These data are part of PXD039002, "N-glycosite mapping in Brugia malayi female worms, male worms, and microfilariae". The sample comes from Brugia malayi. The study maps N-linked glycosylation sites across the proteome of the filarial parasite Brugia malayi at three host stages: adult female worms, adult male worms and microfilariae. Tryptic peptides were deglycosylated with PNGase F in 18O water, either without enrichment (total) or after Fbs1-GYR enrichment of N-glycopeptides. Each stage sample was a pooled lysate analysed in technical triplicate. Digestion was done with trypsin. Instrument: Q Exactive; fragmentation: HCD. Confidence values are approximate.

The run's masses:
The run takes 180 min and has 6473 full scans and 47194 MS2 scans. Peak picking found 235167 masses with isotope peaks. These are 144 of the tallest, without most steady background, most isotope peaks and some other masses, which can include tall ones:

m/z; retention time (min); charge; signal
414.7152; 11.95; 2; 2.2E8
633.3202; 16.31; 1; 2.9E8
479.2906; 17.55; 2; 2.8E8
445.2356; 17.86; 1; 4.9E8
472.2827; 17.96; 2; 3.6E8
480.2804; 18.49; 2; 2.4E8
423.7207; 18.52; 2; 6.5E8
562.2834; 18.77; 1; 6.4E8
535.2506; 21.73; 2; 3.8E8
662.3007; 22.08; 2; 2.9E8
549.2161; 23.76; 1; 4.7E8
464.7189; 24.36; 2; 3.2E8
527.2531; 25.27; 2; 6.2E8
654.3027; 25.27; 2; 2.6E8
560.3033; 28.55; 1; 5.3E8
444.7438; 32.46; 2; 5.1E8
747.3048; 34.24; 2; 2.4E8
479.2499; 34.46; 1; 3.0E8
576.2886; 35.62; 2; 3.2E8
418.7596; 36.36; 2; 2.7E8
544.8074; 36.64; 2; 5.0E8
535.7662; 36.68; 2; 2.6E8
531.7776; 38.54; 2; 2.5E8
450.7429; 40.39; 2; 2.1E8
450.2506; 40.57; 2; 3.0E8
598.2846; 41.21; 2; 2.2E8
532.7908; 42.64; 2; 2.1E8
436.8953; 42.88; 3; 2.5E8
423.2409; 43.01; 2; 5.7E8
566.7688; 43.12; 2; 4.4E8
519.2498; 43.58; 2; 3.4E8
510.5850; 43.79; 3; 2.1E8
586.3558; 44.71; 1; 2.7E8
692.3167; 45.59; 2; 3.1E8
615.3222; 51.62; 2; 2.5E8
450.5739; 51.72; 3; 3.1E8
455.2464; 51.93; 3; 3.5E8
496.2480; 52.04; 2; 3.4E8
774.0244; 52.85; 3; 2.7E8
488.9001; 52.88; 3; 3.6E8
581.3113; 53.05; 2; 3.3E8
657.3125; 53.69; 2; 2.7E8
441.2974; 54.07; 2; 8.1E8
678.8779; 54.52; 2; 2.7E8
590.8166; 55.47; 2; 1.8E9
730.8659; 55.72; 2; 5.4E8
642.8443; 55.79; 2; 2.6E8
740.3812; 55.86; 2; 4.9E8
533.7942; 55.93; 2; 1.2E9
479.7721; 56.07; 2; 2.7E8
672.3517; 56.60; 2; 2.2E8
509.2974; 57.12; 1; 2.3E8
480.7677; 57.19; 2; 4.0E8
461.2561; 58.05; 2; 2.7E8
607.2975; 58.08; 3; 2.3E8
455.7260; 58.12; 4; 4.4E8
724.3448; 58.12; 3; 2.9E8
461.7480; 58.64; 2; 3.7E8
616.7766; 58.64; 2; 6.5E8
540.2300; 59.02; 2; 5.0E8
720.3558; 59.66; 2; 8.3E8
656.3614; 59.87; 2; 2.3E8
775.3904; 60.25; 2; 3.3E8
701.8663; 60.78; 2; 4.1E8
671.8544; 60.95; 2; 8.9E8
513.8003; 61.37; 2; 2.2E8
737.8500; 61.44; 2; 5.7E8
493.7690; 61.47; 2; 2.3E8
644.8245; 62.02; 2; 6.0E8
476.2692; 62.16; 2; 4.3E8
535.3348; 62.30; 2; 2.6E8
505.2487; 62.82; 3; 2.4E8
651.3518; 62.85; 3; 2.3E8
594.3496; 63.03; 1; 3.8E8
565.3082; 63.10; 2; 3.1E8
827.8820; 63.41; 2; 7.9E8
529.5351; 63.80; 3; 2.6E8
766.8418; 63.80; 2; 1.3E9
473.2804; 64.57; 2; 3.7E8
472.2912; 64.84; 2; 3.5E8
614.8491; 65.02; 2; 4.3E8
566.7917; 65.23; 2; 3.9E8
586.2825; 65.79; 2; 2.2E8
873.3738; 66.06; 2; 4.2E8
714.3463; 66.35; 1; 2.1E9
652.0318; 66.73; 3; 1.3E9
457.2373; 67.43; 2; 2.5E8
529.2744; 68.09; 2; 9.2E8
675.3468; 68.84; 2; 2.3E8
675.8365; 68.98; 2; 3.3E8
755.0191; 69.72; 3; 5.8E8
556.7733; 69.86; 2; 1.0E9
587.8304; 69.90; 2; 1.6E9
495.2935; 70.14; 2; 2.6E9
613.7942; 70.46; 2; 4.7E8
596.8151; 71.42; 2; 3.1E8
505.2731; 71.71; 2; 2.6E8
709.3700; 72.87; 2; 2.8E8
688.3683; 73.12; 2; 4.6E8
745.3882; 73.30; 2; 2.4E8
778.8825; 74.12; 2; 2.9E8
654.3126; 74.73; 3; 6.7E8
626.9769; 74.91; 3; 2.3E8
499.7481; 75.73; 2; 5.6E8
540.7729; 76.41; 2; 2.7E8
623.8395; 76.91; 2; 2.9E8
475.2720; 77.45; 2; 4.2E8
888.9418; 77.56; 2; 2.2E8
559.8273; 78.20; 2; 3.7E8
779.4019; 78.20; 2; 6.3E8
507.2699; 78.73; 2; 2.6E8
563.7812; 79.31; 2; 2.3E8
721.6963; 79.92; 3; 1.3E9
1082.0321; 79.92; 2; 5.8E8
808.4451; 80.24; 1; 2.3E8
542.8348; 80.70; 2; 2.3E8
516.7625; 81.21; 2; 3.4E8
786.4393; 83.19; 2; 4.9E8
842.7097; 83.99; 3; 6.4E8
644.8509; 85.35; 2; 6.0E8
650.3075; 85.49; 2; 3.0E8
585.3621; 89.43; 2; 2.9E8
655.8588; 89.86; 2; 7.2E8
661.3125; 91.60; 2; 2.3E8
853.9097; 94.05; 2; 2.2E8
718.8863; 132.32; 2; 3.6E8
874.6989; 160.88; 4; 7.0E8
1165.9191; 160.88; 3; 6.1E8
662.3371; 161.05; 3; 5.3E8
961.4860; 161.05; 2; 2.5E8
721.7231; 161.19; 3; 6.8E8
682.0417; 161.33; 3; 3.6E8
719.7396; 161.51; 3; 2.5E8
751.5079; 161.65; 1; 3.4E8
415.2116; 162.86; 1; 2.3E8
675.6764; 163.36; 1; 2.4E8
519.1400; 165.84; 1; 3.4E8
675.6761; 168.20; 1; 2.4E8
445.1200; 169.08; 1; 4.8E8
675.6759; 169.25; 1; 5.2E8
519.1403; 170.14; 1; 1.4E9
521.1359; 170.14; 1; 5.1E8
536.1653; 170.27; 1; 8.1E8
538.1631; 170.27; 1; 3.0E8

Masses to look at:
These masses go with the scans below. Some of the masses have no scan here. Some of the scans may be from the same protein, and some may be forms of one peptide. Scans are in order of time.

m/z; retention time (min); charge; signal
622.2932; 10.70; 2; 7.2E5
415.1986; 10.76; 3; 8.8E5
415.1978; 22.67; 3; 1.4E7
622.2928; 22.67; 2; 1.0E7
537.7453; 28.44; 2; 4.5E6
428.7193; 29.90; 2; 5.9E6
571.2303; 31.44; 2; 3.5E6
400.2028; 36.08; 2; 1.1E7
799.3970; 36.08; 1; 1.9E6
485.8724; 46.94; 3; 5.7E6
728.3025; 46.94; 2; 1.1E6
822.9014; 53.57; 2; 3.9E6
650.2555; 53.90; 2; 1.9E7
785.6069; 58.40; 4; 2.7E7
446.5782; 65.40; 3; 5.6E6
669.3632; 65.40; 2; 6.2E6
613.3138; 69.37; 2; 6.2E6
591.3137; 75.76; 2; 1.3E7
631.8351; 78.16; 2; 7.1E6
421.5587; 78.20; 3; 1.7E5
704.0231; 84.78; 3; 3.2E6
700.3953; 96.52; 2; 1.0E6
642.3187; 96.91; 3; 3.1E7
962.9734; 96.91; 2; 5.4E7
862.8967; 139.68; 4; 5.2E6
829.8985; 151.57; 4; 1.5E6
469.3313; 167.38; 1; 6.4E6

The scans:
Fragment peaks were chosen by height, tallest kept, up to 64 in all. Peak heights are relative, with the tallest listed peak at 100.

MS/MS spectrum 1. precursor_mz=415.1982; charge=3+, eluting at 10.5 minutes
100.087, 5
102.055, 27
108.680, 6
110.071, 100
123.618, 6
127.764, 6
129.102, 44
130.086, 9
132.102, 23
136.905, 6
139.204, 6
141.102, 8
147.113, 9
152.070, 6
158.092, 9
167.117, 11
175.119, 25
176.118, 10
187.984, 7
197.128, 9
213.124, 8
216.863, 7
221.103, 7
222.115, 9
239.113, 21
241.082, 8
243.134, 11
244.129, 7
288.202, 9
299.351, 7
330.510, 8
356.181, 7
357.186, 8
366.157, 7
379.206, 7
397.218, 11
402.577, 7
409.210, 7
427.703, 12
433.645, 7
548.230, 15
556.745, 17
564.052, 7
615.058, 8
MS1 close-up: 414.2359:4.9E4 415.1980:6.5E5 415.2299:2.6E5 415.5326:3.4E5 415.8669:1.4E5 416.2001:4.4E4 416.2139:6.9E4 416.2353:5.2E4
Fragment assignments: 132.10 = y1; 129.10 = b2^2; 244.13 = b4^2; 427.70 = b7^2; 556.75 = b9^2; 243.13 = y2-18; 548.23 = b9-17^2; 221.10 = int(TH-18); 239.11 = int(TH); 102.06 = Imm-E; 110.07 = Imm-H
Candidates: {"KKDDETHEEL": 0.90}

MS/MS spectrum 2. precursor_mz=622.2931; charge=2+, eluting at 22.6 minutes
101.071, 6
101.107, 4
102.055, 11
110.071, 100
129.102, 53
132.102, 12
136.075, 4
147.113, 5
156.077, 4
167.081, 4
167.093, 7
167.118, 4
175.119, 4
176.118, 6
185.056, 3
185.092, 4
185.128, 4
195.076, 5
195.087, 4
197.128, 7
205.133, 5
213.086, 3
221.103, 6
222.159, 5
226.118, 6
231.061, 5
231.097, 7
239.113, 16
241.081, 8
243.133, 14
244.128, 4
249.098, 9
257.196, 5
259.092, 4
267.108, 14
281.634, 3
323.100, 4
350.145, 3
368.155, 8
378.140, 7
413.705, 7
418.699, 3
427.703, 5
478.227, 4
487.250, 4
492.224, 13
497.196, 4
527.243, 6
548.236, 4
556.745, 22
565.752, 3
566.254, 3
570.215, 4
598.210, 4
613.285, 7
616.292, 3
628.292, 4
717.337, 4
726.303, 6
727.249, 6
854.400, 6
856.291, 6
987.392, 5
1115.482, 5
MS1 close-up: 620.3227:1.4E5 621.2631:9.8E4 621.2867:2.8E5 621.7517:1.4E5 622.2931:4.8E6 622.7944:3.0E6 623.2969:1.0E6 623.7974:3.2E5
The same neutral mass as scan 1, at another charge, but 12 min later. The peaks in common include scan 1's b7^2, b9^2 and y1.
Fragment assignments: 132.10 = y1; 527.24 = y4; 628.29 = y5; 987.39 = y8; 1115.48 = y9; 257.20 = b2; 487.25 = b4; 616.29 = b5; 717.34 = b6; 854.40 = b7; 427.70 = b7^2; 492.22 = b8^2; 556.75 = b9^2; 243.13 = y2-18; 418.70 = b7-18^2; 548.24 = b9-17^2; 101.11 = a1; 613.29 = p-18^2; 213.09 = int(ET-18); 221.10 = int(TH-18); 231.06 = int(DD); 231.10 = int(ET); 239.11 = int(TH); 241.08 = int(EE-18); 244.13 = int(KD); 249.10 = int(HE-18); 259.09 = int(EE); 267.11 = int(HE); 350.15 = int(ETH-18); 368.16 = int(ETH); 497.20 = int(ETHE); 102.06 = Imm-E; 110.07 = Imm-H
Candidates: {"KKDDETHEEL": 0.99}

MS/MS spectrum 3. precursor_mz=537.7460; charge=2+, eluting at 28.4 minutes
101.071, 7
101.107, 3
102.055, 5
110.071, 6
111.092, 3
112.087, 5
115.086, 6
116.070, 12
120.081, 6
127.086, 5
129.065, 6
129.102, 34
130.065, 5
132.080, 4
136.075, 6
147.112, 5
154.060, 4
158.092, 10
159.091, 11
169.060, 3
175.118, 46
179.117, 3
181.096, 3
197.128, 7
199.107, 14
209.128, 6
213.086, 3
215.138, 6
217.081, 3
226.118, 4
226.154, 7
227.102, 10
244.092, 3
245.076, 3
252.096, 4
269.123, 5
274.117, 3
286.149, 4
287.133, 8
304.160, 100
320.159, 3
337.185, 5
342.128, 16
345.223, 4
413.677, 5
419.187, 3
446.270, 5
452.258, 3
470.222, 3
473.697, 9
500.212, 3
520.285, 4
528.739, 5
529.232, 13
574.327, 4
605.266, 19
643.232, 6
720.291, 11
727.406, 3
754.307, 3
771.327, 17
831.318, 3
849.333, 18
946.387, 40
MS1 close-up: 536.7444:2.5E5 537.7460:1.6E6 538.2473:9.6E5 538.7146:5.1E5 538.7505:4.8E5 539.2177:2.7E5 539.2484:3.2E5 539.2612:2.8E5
Fragment assignments: 175.12 = y1; 304.16 = y2; 419.19 = y3; 605.27 = y4; 720.29 = y5; 849.33 = y6; 946.39 = y7; 473.70 = y7^2; 226.15 = b2; 470.22 = b4; 771.33 = b6; 158.09 = y1-17; 286.15 = y2-18; 287.13 = y2-17; 831.32 = y6-18; 209.13 = b2-17; 337.19 = b3-18; 227.10 = b4-17^2; 754.31 = b6-17; 101.11 = a1; 528.74 = p-18^2; 529.23 = p-17^2; 217.08 = int(ED-28); 245.08 = int(ED); 342.13 = int(PED); 643.23 = int(PEDWD); 102.06 = Imm-E; 112.09 = Imm-R-17; 159.09 = Imm-W
Candidates: {"KPEDWDER": 0.99}

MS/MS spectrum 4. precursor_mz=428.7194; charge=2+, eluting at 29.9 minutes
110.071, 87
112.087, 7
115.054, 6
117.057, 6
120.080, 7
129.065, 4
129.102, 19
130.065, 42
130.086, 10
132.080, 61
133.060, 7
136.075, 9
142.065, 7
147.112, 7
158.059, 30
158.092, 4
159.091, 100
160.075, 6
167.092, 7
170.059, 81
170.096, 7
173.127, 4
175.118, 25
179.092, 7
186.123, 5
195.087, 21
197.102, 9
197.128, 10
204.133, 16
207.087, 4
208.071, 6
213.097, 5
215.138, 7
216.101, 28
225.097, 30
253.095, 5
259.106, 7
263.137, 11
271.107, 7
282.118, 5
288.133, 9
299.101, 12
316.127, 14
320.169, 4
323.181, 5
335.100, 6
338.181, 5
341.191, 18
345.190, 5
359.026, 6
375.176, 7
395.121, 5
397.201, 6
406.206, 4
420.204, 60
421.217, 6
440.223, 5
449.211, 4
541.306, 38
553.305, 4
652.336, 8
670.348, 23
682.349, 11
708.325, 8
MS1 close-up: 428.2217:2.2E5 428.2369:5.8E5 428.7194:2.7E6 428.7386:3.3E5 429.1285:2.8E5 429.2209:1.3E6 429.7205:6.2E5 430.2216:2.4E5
Fragment assignments: 147.11 = y1; 204.13 = y2; 341.19 = y3; 541.31 = y5; 670.35 = y6; 316.13 = b2; 129.10 = y1-18; 130.09 = y1-17; 186.12 = y2-18; 323.18 = y3-18; 652.34 = y6-18; 288.13 = a2; 420.20 = p-17^2; 282.12 = int(SHG); 320.17 = int(ISH-18); 338.18 = int(ISH); 110.07 = Imm-H; 159.09 = Imm-W
Candidates: {"WEISHGK": 0.98}

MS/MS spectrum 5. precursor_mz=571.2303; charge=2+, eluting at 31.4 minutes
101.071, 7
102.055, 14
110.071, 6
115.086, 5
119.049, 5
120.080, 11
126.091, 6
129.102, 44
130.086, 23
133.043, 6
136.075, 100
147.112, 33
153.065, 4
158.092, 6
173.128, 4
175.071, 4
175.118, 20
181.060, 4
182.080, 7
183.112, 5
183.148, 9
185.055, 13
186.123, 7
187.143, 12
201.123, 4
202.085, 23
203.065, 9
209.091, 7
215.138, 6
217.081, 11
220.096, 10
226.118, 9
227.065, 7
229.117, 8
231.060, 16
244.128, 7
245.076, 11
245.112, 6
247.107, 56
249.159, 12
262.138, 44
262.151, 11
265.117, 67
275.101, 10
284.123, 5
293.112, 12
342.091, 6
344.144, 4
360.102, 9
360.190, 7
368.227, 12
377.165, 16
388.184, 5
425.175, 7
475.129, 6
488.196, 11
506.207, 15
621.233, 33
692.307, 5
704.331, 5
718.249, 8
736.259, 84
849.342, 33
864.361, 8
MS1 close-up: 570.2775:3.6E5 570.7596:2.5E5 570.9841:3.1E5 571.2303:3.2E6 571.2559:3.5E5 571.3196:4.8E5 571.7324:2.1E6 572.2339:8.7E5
Fragment assignments: 147.11 = y1; 262.14 = y2; 377.17 = y3; 506.21 = y4; 621.23 = y5; 736.26 = y6; 849.34 = y7; 425.18 = y7^2; 293.11 = b2; 129.10 = y1-18; 130.09 = y1-17; 244.13 = y2-18; 245.11 = y2-17; 488.20 = y4-18; 718.25 = y6-18; 275.10 = b2-18; 388.18 = b3-18; 102.06 = a1; 265.12 = a2; 201.12 = int(ID-28); 203.07 = int(DD-28); 217.08 = int(DE-28); 227.07 = int(DE-18); 229.12 = int(ID); 231.06 = int(DD); 245.08 = int(DE); 342.09 = int(DDE-18); 344.14 = int(IDD); 360.10 = int(DDE); 475.13 = int(DDED); 136.08 = Imm-Y
Candidates: {"EYIDDEDDK": 0.99}

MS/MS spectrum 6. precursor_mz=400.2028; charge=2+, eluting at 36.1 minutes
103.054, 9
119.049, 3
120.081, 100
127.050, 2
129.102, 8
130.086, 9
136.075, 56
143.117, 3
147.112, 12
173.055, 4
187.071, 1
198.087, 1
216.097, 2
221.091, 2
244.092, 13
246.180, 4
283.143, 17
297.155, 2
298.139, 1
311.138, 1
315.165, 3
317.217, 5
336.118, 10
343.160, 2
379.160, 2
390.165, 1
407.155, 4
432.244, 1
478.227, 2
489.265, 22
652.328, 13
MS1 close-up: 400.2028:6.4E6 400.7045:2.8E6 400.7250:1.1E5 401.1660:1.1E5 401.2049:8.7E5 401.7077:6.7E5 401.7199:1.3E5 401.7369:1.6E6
Fragment assignments: 147.11 = y1; 246.18 = y2; 317.22 = y3; 432.24 = y4; 489.27 = y5; 652.33 = y6; 311.14 = b2; 129.10 = y1-18; 130.09 = y1-17; 283.14 = a2; 173.06 = int(GD); 187.07 = int(DA); 221.09 = int(YG); 244.09 = int(GDA); 336.12 = int(YGD); 343.16 = int(GDAV); 407.16 = int(YGDA); 120.08 = Imm-F; 136.08 = Imm-Y
Candidates: {"FYGDAVK": 0.99}

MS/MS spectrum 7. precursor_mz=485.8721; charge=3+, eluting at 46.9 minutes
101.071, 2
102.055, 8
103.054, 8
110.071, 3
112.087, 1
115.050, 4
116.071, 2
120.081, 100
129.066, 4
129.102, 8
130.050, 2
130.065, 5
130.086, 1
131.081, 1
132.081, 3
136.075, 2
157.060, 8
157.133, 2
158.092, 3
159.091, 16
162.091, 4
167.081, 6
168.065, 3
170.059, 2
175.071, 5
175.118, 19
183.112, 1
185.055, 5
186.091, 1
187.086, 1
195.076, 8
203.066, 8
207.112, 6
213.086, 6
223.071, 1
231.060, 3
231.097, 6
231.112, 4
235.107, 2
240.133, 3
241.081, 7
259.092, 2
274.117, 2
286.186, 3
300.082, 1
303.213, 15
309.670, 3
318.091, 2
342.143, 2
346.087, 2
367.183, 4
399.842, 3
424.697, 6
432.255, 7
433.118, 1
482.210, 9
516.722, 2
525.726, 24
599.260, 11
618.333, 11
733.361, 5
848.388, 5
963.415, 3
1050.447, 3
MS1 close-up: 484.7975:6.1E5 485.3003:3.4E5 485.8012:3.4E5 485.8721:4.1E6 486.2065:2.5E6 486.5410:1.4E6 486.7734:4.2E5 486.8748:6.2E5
Fragment assignments: 175.12 = y1; 303.21 = y2; 432.26 = y3; 618.33 = y4; 309.67 = y4^2; 733.36 = y5; 367.18 = y5^2; 848.39 = y6; 424.70 = y6^2; 963.42 = y7; 482.21 = y7^2; 1050.45 = y8; 525.73 = y8^2; 599.26 = y9^2; 399.84 = y9^3; 259.09 = b2; 158.09 = y1-17; 286.19 = y2-17; 516.72 = y8-18^2; 241.08 = b2-18; 102.06 = a1; 231.10 = a2; 175.07 = int(SD-28); 185.06 = int(SD-18); 203.07 = int(SD); 207.11 = int(FS-28); 231.06 = int(DD); 235.11 = int(FS); 300.08 = int(SDD-18); 318.09 = int(SDD); 346.09 = int(DDD); 433.12 = int(SDDD); 112.09 = Imm-R-17; 120.08 = Imm-F; 159.09 = Imm-W
Candidates: {"EEFSDDDWEKR": 0.99}

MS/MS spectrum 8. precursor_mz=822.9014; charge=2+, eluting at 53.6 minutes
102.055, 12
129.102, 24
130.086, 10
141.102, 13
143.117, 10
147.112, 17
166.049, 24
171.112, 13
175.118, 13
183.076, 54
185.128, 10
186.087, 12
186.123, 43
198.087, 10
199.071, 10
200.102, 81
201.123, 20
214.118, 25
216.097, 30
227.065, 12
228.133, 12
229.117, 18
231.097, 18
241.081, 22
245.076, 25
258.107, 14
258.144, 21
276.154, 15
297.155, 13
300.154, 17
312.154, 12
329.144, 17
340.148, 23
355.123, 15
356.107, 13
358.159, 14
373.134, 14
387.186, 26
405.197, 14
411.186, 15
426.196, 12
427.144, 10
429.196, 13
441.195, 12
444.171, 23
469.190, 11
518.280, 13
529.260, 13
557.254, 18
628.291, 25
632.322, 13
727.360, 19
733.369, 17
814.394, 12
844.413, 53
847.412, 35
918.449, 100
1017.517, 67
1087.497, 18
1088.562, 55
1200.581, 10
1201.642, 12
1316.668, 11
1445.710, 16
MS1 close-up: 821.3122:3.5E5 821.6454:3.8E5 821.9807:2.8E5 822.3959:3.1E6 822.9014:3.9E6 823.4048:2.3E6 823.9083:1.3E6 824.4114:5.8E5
Fragment assignments: 147.11 = y1; 276.15 = y2; 405.20 = y3; 518.28 = y4; 632.32 = y5; 733.37 = y6; 847.41 = y7; 918.45 = y8; 1017.52 = y9; 1088.56 = y10; 1201.64 = y11; 1316.67 = y12; 1445.71 = y13; 200.10 = b2; 329.14 = b3; 444.17 = b4; 557.25 = b5; 628.29 = b6; 727.36 = b7; 129.10 = y1-18; 130.09 = y1-17; 258.14 = y2-18; 387.19 = y3-18; 183.08 = b2-17; 427.14 = b4-17; 529.26 = a5; 814.39 = p-17^2; 143.12 = int(AV-28); 171.11 = int(AV); 185.13 = int(LA); 186.09 = int(AN); 198.09 = int(NT-18); 201.12 = int(DL-28); 216.10 = int(NT); 227.07 = int(ED-18); 228.13 = int(NL); 229.12 = int(DL); 245.08 = int(ED); 258.11 = int(QE); 300.15 = int(DLA); 340.15 = int(EDL-18); 355.12 = int(QED-18); 358.16 = int(EDL); 373.13 = int(QED); 429.20 = int(EDLA); 102.06 = Imm-E
Candidates: {"AQEDLAVANTNLEEK": 0.90}

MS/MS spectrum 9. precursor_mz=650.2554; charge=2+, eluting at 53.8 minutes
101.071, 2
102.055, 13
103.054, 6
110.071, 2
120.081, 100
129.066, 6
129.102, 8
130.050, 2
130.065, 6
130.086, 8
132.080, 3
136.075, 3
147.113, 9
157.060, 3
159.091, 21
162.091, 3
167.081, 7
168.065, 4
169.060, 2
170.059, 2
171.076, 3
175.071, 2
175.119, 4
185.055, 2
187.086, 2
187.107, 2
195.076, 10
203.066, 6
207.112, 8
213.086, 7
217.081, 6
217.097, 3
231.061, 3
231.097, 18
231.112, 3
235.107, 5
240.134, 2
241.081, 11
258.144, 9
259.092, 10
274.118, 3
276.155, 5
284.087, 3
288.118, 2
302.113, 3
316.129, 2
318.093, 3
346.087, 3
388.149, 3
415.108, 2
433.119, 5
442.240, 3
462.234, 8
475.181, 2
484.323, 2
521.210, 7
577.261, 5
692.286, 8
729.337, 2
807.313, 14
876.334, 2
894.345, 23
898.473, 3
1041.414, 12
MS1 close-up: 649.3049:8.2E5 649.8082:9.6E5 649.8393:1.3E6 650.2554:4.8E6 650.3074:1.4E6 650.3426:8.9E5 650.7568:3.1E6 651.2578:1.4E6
Against scan 7, the neutral mass is about 156.10 Da lighter. The peaks in common include that scan's b2. Moved by the same mass: that scan's y2 to 147.11 (y1 here), y3 to 276.16 (y2 here), y4 to 462.23 (y3 here), y5 to 577.26 (y4 here), y6 to 692.29 (y5 here).
Fragment assignments: 147.11 = y1; 276.16 = y2; 462.23 = y3; 577.26 = y4; 692.29 = y5; 807.31 = y6; 894.35 = y7; 1041.41 = y8; 521.21 = y8^2; 259.09 = b2; 129.10 = y1-18; 130.09 = y1-17; 258.14 = y2-18; 876.33 = y7-18; 241.08 = b2-18; 388.15 = b3-18; 475.18 = b4-18; 102.06 = a1; 231.10 = a2; 175.07 = int(SD-28); 185.06 = int(SD-18); 203.07 = int(SD); 207.11 = int(FS-28); 217.10 = int(FS-18); 231.06 = int(DD); 235.11 = int(FS); 274.12 = int(DW-28); 302.11 = int(DW); 316.13 = int(WE); 318.09 = int(SDD); 346.09 = int(DDD); 433.12 = int(SDDD); 120.08 = Imm-F; 159.09 = Imm-W
Candidates: {"EEFSDDDWEK": 0.99}

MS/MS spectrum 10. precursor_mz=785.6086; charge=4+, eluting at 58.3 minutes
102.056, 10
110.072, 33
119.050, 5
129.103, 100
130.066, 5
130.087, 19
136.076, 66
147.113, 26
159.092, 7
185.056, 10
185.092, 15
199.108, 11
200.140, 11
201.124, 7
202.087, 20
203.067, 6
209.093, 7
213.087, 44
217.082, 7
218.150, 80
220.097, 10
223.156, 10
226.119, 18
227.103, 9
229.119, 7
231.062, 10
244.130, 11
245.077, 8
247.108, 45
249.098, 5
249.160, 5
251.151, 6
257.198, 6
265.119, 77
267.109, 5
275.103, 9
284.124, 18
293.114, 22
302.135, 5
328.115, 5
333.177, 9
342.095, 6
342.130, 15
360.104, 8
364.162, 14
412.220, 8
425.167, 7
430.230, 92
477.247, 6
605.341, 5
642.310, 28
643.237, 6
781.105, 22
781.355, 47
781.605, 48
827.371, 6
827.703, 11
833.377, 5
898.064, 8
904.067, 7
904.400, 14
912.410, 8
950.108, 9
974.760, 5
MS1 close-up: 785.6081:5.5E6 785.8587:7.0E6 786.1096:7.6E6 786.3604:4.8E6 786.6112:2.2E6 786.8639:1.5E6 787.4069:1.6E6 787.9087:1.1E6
Fragment assignments: 147.11 = y1; 218.15 = y2; 333.18 = y3; 430.23 = y4; 642.31 = y6; 293.11 = b2; 833.38 = b20^3; 904.07 = b22^3; 974.76 = b24^3; 129.10 = y1-18; 130.09 = y1-17; 200.14 = y2-18; 201.12 = y2-17; 412.22 = y4-18; 275.10 = b2-18; 102.06 = a1; 265.12 = a2; 781.11 = p-18^4; 781.36 = p-17^4; 185.09 = int(PD-28); 199.11 = int(PE-28); 203.07 = int(DD-28); 209.09 = int(PE-18); 213.09 = int(PD); 217.08 = int(DE-28); 223.16 = int(HI-28); 227.10 = int(PE); 229.12 = int(ID); 231.06 = int(DD); 244.13 = int(DK); 245.08 = int(DE); 249.10 = int(EH-18); 251.15 = int(HI); 257.20 = int(KK); 267.11 = int(EH); 284.12 = int(PDA); 328.12 = int(DPD); 342.10 = int(DDE-18); 342.13 = int(PED); 360.10 = int(DDE); 364.16 = int(PEH); 425.17 = int(PDPD); 477.25 = int(PEHI); 643.24 = int(PEDWD); 110.07 = Imm-H; 136.08 = Imm-Y; 159.09 = Imm-W; 781.61 = p-17^4+i; 904.40 = b22^3+i
Candidates: {"EYIDDEDDKKPEDWDKPEHIPDPDAK": 0.60}

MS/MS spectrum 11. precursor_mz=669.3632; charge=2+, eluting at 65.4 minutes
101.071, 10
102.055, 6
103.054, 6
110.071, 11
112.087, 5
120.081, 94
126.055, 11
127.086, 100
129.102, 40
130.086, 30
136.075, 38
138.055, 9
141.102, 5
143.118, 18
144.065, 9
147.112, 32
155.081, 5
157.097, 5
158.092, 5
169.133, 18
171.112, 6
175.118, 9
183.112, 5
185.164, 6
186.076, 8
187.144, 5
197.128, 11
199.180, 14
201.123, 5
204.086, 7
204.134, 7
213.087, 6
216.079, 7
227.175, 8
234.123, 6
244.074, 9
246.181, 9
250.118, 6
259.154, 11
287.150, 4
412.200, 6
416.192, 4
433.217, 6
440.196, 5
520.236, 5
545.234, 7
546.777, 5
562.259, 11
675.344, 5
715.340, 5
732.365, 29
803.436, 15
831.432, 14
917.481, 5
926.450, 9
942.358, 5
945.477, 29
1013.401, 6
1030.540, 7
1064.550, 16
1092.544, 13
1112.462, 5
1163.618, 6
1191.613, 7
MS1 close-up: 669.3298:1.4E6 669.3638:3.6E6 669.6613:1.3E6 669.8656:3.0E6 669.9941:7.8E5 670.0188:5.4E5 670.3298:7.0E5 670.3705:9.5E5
Fragment assignments: 147.11 = y1; 246.18 = y2; 433.22 = b3; 562.26 = b4; 675.34 = b5; 732.37 = b6; 831.43 = b7; 945.48 = b8; 1092.54 = b9; 546.78 = b9^2; 1191.61 = b10; 129.10 = y1-18; 130.09 = y1-17; 287.15 = b2-17; 416.19 = b3-17; 545.23 = b4-17; 715.34 = b6-17; 803.44 = a7; 917.48 = a8; 1064.55 = a9; 1163.62 = a10; 102.06 = Imm-E; 112.09 = Imm-R-17; 120.08 = Imm-F
Candidates: {"RFEELGVNFVK": 0.99}

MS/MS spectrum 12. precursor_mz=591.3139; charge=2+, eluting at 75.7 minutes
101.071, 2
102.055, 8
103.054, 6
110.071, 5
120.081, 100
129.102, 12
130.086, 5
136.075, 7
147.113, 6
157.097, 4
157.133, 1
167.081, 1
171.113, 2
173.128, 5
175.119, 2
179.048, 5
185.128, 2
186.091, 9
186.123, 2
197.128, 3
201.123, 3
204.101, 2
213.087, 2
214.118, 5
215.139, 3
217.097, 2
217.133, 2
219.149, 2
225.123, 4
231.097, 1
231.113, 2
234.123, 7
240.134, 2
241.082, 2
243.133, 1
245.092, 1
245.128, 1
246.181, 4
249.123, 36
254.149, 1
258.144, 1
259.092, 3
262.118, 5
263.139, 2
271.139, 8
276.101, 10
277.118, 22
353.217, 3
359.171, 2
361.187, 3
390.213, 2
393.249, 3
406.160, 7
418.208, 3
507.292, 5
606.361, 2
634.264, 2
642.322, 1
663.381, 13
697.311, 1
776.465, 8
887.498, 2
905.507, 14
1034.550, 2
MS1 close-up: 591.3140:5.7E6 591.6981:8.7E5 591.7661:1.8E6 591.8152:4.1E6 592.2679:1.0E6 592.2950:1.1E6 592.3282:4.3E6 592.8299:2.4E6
Relative to scan 11, this peptide measures about 156.10 Da lighter. The peaks in common include that scan's y1 and y2. Shifted by that mass: scan 11's b3 to 277.12 (b2 here), b4 to 406.16 (b3 here).
Fragment assignments: 147.11 = y1; 246.18 = y2; 393.25 = y3; 507.29 = y4; 606.36 = y5; 663.38 = y6; 776.47 = y7; 905.51 = y8; 1034.55 = y9; 277.12 = b2; 406.16 = b3; 129.10 = y1-18; 130.09 = y1-17; 887.50 = y8-18; 249.12 = a2; 157.10 = int(GV); 171.11 = int(LG); 186.12 = int(VN-28); 214.12 = int(VN); 215.14 = int(EL-28); 225.12 = int(EL-18); 231.10 = int(EE-28); 234.12 = int(NF-28); 241.08 = int(EE-18); 243.13 = int(EL); 259.09 = int(EE); 262.12 = int(NF); 271.14 = int(GVN); 361.19 = int(VNF); 418.21 = int(GVNF); 102.06 = Imm-E; 120.08 = Imm-F
Candidates: {"FEELGVNFVK": 0.99}

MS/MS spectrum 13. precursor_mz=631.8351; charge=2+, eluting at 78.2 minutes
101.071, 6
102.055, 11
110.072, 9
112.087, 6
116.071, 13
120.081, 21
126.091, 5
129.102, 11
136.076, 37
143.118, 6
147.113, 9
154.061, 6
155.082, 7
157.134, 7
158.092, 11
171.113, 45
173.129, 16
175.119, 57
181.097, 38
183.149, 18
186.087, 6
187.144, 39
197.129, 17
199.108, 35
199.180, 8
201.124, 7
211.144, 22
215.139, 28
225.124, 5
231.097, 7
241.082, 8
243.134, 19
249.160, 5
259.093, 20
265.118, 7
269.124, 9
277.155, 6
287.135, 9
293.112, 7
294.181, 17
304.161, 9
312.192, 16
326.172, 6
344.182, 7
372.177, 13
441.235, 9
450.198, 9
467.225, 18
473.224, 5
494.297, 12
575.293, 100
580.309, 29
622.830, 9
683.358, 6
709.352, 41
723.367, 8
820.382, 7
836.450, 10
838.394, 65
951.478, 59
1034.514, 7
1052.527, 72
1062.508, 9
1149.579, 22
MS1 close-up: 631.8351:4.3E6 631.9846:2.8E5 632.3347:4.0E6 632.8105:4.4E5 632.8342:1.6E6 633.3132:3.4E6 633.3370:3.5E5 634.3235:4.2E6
Fragment assignments: 175.12 = y1; 304.16 = y2; 467.23 = y3; 580.31 = y4; 709.35 = y5; 838.39 = y6; 951.48 = y7; 1052.53 = y8; 1149.58 = y9; 575.29 = y9^2; 211.14 = b2; 312.19 = b3; 683.36 = b6; 158.09 = y1-17; 287.14 = y2-17; 450.20 = y3-17; 820.38 = y6-18; 1034.51 = y8-18; 294.18 = b3-18; 183.15 = a2; 622.83 = p-18^2; 171.11 = int(PT-28); 181.10 = int(PT-18); 187.14 = int(TL-28); 197.13 = int(TL-18); 199.11 = int(PT); 215.14 = int(TL); 225.12 = int(LE-18); 231.10 = int(EE-28); 241.08 = int(EE-18); 243.13 = int(LE); 249.16 = int(IY-28); 259.09 = int(EE); 265.12 = int(YE-28); 277.16 = int(IY); 293.11 = int(YE); 326.17 = int(TLE-18); 344.18 = int(TLE); 372.18 = int(LEE); 441.24 = int(PTLE); 473.22 = int(TLEE); 102.06 = Imm-E; 112.09 = Imm-R-17; 136.08 = Imm-Y
Candidates: {"IPTLEEIYER": 0.99}

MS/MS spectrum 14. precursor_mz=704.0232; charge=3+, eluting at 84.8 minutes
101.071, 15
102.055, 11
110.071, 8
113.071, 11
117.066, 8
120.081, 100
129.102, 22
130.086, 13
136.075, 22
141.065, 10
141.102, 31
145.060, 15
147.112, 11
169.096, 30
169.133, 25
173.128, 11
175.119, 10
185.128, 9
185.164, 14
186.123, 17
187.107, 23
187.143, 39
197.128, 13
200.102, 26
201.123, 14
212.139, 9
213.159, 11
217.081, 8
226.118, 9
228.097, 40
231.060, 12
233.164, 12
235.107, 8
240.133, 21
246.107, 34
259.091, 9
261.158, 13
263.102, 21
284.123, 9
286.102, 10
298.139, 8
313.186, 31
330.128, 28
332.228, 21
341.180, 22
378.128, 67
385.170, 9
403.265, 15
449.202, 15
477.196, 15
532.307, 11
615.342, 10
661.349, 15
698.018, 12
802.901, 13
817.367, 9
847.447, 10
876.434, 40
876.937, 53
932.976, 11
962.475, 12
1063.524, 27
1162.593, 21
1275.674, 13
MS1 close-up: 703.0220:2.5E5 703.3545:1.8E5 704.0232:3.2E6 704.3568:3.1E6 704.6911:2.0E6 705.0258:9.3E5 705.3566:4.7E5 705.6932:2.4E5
Fragment assignments: 147.11 = y1; 332.23 = y2; 403.27 = y3; 532.31 = y4; 661.35 = y5; 847.45 = y7; 962.48 = y8; 1063.52 = y9; 1162.59 = y10; 1275.67 = y11; 802.90 = y14^2; 876.43 = y15^2; 932.98 = y16^2; 145.06 = b2; 246.11 = b3; 129.10 = y1-18; 130.09 = y1-17; 228.10 = b3-18; 341.18 = b4-18; 817.37 = b8-18; 117.07 = a2; 698.02 = p-18^3; 330.13 = int(DDV); 378.13 = int(FDD); 477.20 = int(FDDV); 102.06 = Imm-E; 120.08 = Imm-F; 876.94 = y15^2+i
Candidates: {"SGTIFDDVIVTDSVEEAK(+57.02)K": 0.90}

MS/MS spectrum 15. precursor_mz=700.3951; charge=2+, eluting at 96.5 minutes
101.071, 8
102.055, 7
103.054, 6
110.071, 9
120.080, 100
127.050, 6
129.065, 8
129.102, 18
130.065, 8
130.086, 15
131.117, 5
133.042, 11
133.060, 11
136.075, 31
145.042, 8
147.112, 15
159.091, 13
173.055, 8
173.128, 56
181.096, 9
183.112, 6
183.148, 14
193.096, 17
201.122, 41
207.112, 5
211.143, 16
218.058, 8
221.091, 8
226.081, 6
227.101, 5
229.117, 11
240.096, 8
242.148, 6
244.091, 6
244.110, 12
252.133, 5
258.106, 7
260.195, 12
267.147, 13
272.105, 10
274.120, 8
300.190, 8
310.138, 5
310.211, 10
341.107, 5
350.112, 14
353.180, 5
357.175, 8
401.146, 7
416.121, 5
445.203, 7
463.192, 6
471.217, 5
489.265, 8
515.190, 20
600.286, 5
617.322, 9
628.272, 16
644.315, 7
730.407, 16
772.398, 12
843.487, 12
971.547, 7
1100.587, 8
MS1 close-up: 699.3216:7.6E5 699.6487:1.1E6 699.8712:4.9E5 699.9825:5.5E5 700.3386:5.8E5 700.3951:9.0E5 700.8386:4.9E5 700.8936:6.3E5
Fragment assignments: 147.11 = y1; 260.20 = y2; 489.27 = y4; 617.32 = y5; 730.41 = y6; 843.49 = y7; 971.55 = y8; 1100.59 = y9; 201.12 = b2; 300.19 = b3; 129.10 = y1-18; 130.09 = y1-17; 183.11 = b2-18; 173.13 = a2; 357.18 = int(VEQ); 471.22 = int(IQND); 101.07 = Imm-Q; 102.06 = Imm-E
Candidates: {"SLVEQLIQNDLK": 0.99}

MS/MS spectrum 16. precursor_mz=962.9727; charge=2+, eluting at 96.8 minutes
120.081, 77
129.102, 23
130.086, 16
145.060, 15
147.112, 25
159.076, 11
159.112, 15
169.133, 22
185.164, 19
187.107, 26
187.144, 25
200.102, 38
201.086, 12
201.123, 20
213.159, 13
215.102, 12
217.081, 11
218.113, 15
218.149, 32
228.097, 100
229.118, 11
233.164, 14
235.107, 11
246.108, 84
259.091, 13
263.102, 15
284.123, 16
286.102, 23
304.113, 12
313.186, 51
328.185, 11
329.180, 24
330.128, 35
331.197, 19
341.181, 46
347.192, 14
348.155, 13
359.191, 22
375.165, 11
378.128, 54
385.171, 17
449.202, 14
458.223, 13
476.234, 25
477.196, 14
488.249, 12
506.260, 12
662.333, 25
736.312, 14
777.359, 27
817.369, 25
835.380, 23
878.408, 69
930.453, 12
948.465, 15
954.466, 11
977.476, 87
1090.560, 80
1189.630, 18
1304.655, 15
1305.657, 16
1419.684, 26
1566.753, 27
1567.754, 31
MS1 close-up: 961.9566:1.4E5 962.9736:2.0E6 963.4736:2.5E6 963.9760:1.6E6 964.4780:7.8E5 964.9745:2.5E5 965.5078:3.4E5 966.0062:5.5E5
Relative to scan 14, the neutral mass is about 185.12 Da lighter. Shared peaks include that scan's b2, b3 and y1. Shifted by that mass: scan 14's y3 to 218.15 (y2 here), y4 to 347.19 (y3 here), y5 to 476.23 (y4 here), y7 to 662.33 (y6 here), y8 to 777.36 (y7 here).
Fragment assignments: 147.11 = y1; 218.15 = y2; 347.19 = y3; 476.23 = y4; 662.33 = y6; 777.36 = y7; 878.41 = y8; 977.48 = y9; 1090.56 = y10; 1189.63 = y11; 1304.66 = y12; 1419.68 = y13; 1566.75 = y14; 145.06 = b2; 246.11 = b3; 359.19 = b4; 506.26 = b5; 736.31 = b7; 835.38 = b8; 948.47 = b9; 129.10 = y1-18; 130.09 = y1-17; 201.12 = y2-17; 329.18 = y3-18; 458.22 = y4-18; 228.10 = b3-18; 341.18 = b4-18; 488.25 = b5-18; 817.37 = b8-18; 930.45 = b9-18; 218.11 = a3; 331.20 = a4; 954.47 = p-17^2; 159.08 = int(GT); 159.11 = int(SV-28); 185.16 = int(VI-28); 187.11 = int(SV); 201.09 = int(EA); 213.16 = int(VI); 215.10 = int(DV); 217.08 = int(TD); 229.12 = int(VE); 235.11 = int(FD-28); 259.09 = int(EE); 263.10 = int(FD); 286.10 = int(TDS-18); 304.11 = int(TDS); 328.19 = int(DVI); 330.13 = int(DDV); 378.13 = int(FDD); 477.20 = int(FDDV); 120.08 = Imm-F; 1305.66 = y12+i; 1567.75 = y14+i
Candidates: {"SGTIFDDVIVTDSVEEAK": 0.99}

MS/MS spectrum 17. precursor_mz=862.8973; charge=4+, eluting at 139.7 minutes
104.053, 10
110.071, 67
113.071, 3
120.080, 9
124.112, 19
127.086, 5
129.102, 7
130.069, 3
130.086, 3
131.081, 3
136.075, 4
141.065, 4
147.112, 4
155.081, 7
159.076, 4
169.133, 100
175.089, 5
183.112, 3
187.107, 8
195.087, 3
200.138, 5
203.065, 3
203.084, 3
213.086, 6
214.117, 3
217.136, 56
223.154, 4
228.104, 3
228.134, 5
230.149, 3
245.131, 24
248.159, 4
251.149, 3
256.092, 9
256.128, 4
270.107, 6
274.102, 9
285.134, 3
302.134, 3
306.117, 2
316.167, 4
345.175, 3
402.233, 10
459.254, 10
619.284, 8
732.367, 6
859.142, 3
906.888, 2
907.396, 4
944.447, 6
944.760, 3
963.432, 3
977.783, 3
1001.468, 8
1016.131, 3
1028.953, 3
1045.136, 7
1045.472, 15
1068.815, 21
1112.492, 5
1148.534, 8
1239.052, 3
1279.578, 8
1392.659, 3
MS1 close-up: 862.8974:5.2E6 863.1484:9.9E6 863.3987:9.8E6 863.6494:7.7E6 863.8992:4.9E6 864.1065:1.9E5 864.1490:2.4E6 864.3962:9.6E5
Fragment assignments: 147.11 = y1; 248.16 = y2; 402.23 = y4; 459.25 = y5; 619.28 = y6; 732.37 = y7; 944.45 = y9; 1001.47 = y10; 1148.53 = y11; 1279.58 = y12; 1392.66 = y13; 944.76 = y25^3; 977.78 = y26^3; 1016.13 = y27^3; 1045.14 = y28^3; 1068.82 = y29^3; 1112.49 = y30^3; 245.13 = b2; 316.17 = b3; 1028.95 = b18^2; 129.10 = y1-18; 130.09 = y1-17; 230.15 = y2-18; 217.14 = a2; 127.09 = int(GP-28); 131.08 = int(AS-28); 141.07 = int(AS-18); 155.08 = int(GP); 159.08 = int(AS); 175.09 = int(MA-28); 195.09 = int(HG); 200.14 = int(NL-28); 203.07 = int(SD); 203.08 = int(MA); 213.09 = int(PD); 214.12 = int(VN); 223.15 = int(HI-28); 228.13 = int(NL); 251.15 = int(HI); 256.09 = int(ASD-18); 256.13 = int(PGT); 270.11 = int(GPD); 274.10 = int(ASD); 285.13 = int(FH); 302.13 = int(SDV); 104.05 = Imm-M; 110.07 = Imm-H; 120.08 = Imm-F; 136.08 = Imm-Y; 1045.47 = y28^3+i
Candidates: {"LMASDVNLEDFHGETPYHIMFGPDIC(+57.02)GPGTK": 0.99}

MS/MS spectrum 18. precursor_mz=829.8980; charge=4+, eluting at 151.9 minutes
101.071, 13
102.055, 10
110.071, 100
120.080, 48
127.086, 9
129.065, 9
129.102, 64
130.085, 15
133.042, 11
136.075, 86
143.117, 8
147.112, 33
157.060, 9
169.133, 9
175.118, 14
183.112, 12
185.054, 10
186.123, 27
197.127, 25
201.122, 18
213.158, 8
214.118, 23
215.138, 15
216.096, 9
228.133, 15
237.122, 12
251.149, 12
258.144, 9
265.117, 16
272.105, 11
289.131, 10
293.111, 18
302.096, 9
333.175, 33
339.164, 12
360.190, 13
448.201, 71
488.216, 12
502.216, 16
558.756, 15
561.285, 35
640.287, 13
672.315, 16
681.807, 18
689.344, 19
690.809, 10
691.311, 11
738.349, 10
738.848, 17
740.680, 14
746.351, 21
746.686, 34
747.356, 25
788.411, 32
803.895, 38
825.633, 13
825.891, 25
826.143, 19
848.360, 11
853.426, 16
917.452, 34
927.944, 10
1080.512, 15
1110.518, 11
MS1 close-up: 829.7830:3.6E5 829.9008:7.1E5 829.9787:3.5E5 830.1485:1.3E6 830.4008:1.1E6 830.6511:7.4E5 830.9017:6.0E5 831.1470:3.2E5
Fragment assignments: 147.11 = y1; 333.18 = y3; 448.20 = y4; 561.29 = y5; 689.34 = y6; 788.41 = y7; 917.45 = y8; 1080.51 = y9; 289.13 = b2; 502.22 = b8^2; 558.76 = b9^2; 640.29 = b10^2; 690.81 = b11^2; 747.36 = b12^2; 803.90 = b13^2; 853.43 = b14^2; 746.35 = b19^3; 129.10 = y1-18; 130.09 = y1-17; 258.14 = y2-18; 672.32 = y6-17; 272.11 = b2-17; 848.36 = b7-18; 681.81 = b11-18^2; 738.35 = b12-18^2; 1110.52 = b19-17^2; 133.04 = a1; 825.63 = p-17^4; 186.12 = int(VN-28); 197.13 = int(TL-18); 213.16 = int(IV); 214.12 = int(VN); 215.14 = int(TL); 216.10 = int(NT); 228.13 = int(VQ); 237.12 = int(YT-28); 251.15 = int(HL); 265.12 = int(YT); 293.11 = int(YE); 302.10 = int(N(+0.98)GE); 101.07 = Imm-Q; 102.06 = Imm-E; 110.07 = Imm-H; 120.08 = Imm-F; 136.08 = Imm-Y; 691.31 = b11^2+i; 746.69 = b19^3+i; 825.89 = p-17^4+i; 826.14 = p-17^4+2i
Candidates: {"C(+57.02)KDDVFTHLYTLIVNSDNTYEVQIN(+0.98)GEK": 0.99}

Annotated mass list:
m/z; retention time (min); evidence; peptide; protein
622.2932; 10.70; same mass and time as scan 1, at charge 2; KKDDETHEEL; bma-crt-1
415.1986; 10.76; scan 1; KKDDETHEEL; bma-crt-1
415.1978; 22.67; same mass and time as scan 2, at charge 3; KKDDETHEEL; bma-crt-1
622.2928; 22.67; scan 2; KKDDETHEEL; bma-crt-1
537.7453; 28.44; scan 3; KPEDWDER; bma-crt-1
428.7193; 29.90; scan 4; WEISHGK; bma-crt-1
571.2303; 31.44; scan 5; EYIDDEDDK; bma-crt-1
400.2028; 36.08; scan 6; FYGDAVK; bma-crt-1
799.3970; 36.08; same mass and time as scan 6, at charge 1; FYGDAVK; bma-crt-1
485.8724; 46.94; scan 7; EEFSDDDWEKR; bma-crt-1
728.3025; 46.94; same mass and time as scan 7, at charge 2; EEFSDDDWEKR; bma-crt-1
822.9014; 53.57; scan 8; AQEDLAVANTNLEEK; Bma-lev-11
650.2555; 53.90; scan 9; EEFSDDDWEK; bma-crt-1
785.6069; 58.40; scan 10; EYIDDEDDKKPEDWDKPEHIPDPDAK (uncertain); bma-crt-1, if the peptide is right
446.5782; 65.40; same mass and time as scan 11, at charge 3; RFEELGVNFVK; Lactoylglutathione lyase (A0A0K0JY22)
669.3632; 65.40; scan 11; RFEELGVNFVK; Lactoylglutathione lyase (A0A0K0JY22)
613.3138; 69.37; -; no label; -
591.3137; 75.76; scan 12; FEELGVNFVK; Lactoylglutathione lyase (A0A0K0JY22)
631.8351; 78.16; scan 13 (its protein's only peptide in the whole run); IPTLEEIYER; Bm11081 (A0A0I9R351) (rests on one peptide)
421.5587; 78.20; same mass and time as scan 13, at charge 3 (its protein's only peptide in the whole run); IPTLEEIYER; Bm11081 (A0A0I9R351) (rests on one peptide)
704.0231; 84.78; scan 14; SGTIFDDVIVTDSVEEAK(+57.02)K; bma-crt-1
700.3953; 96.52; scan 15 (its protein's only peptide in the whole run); SLVEQLIQNDLK; Bm8388 (A0A0H5S0N3) (rests on one peptide)
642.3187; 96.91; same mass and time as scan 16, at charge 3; SGTIFDDVIVTDSVEEAK; bma-crt-1
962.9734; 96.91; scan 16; SGTIFDDVIVTDSVEEAK; bma-crt-1
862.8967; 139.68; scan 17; LMASDVNLEDFHGETPYHIMFGPDIC(+57.02)GPGTK; bma-crt-1
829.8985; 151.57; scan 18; C(+57.02)KDDVFTHLYTLIVNSDNTYEVQIN(+0.98)GEK; bma-crt-1
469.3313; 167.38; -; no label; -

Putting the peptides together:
- Scans 1, 2, 3, 4, 5, 6, 7, 9, 14, 16, 17 and 18: 11 peptides of Calreticulin (bma-crt-1, A0A0J9XSV8). These scans cover residues 40-50, 63-76, 127-157, 178-205, 230-246, 338-356 and 412-421 of its 421 residues. Scan 10 may belong here too.
- Scans 11 and 12: 2 peptides of Lactoylglutathione lyase (Bm9083, A0A0K0JY22). These scans cover residues 220-230 of its 259 residues.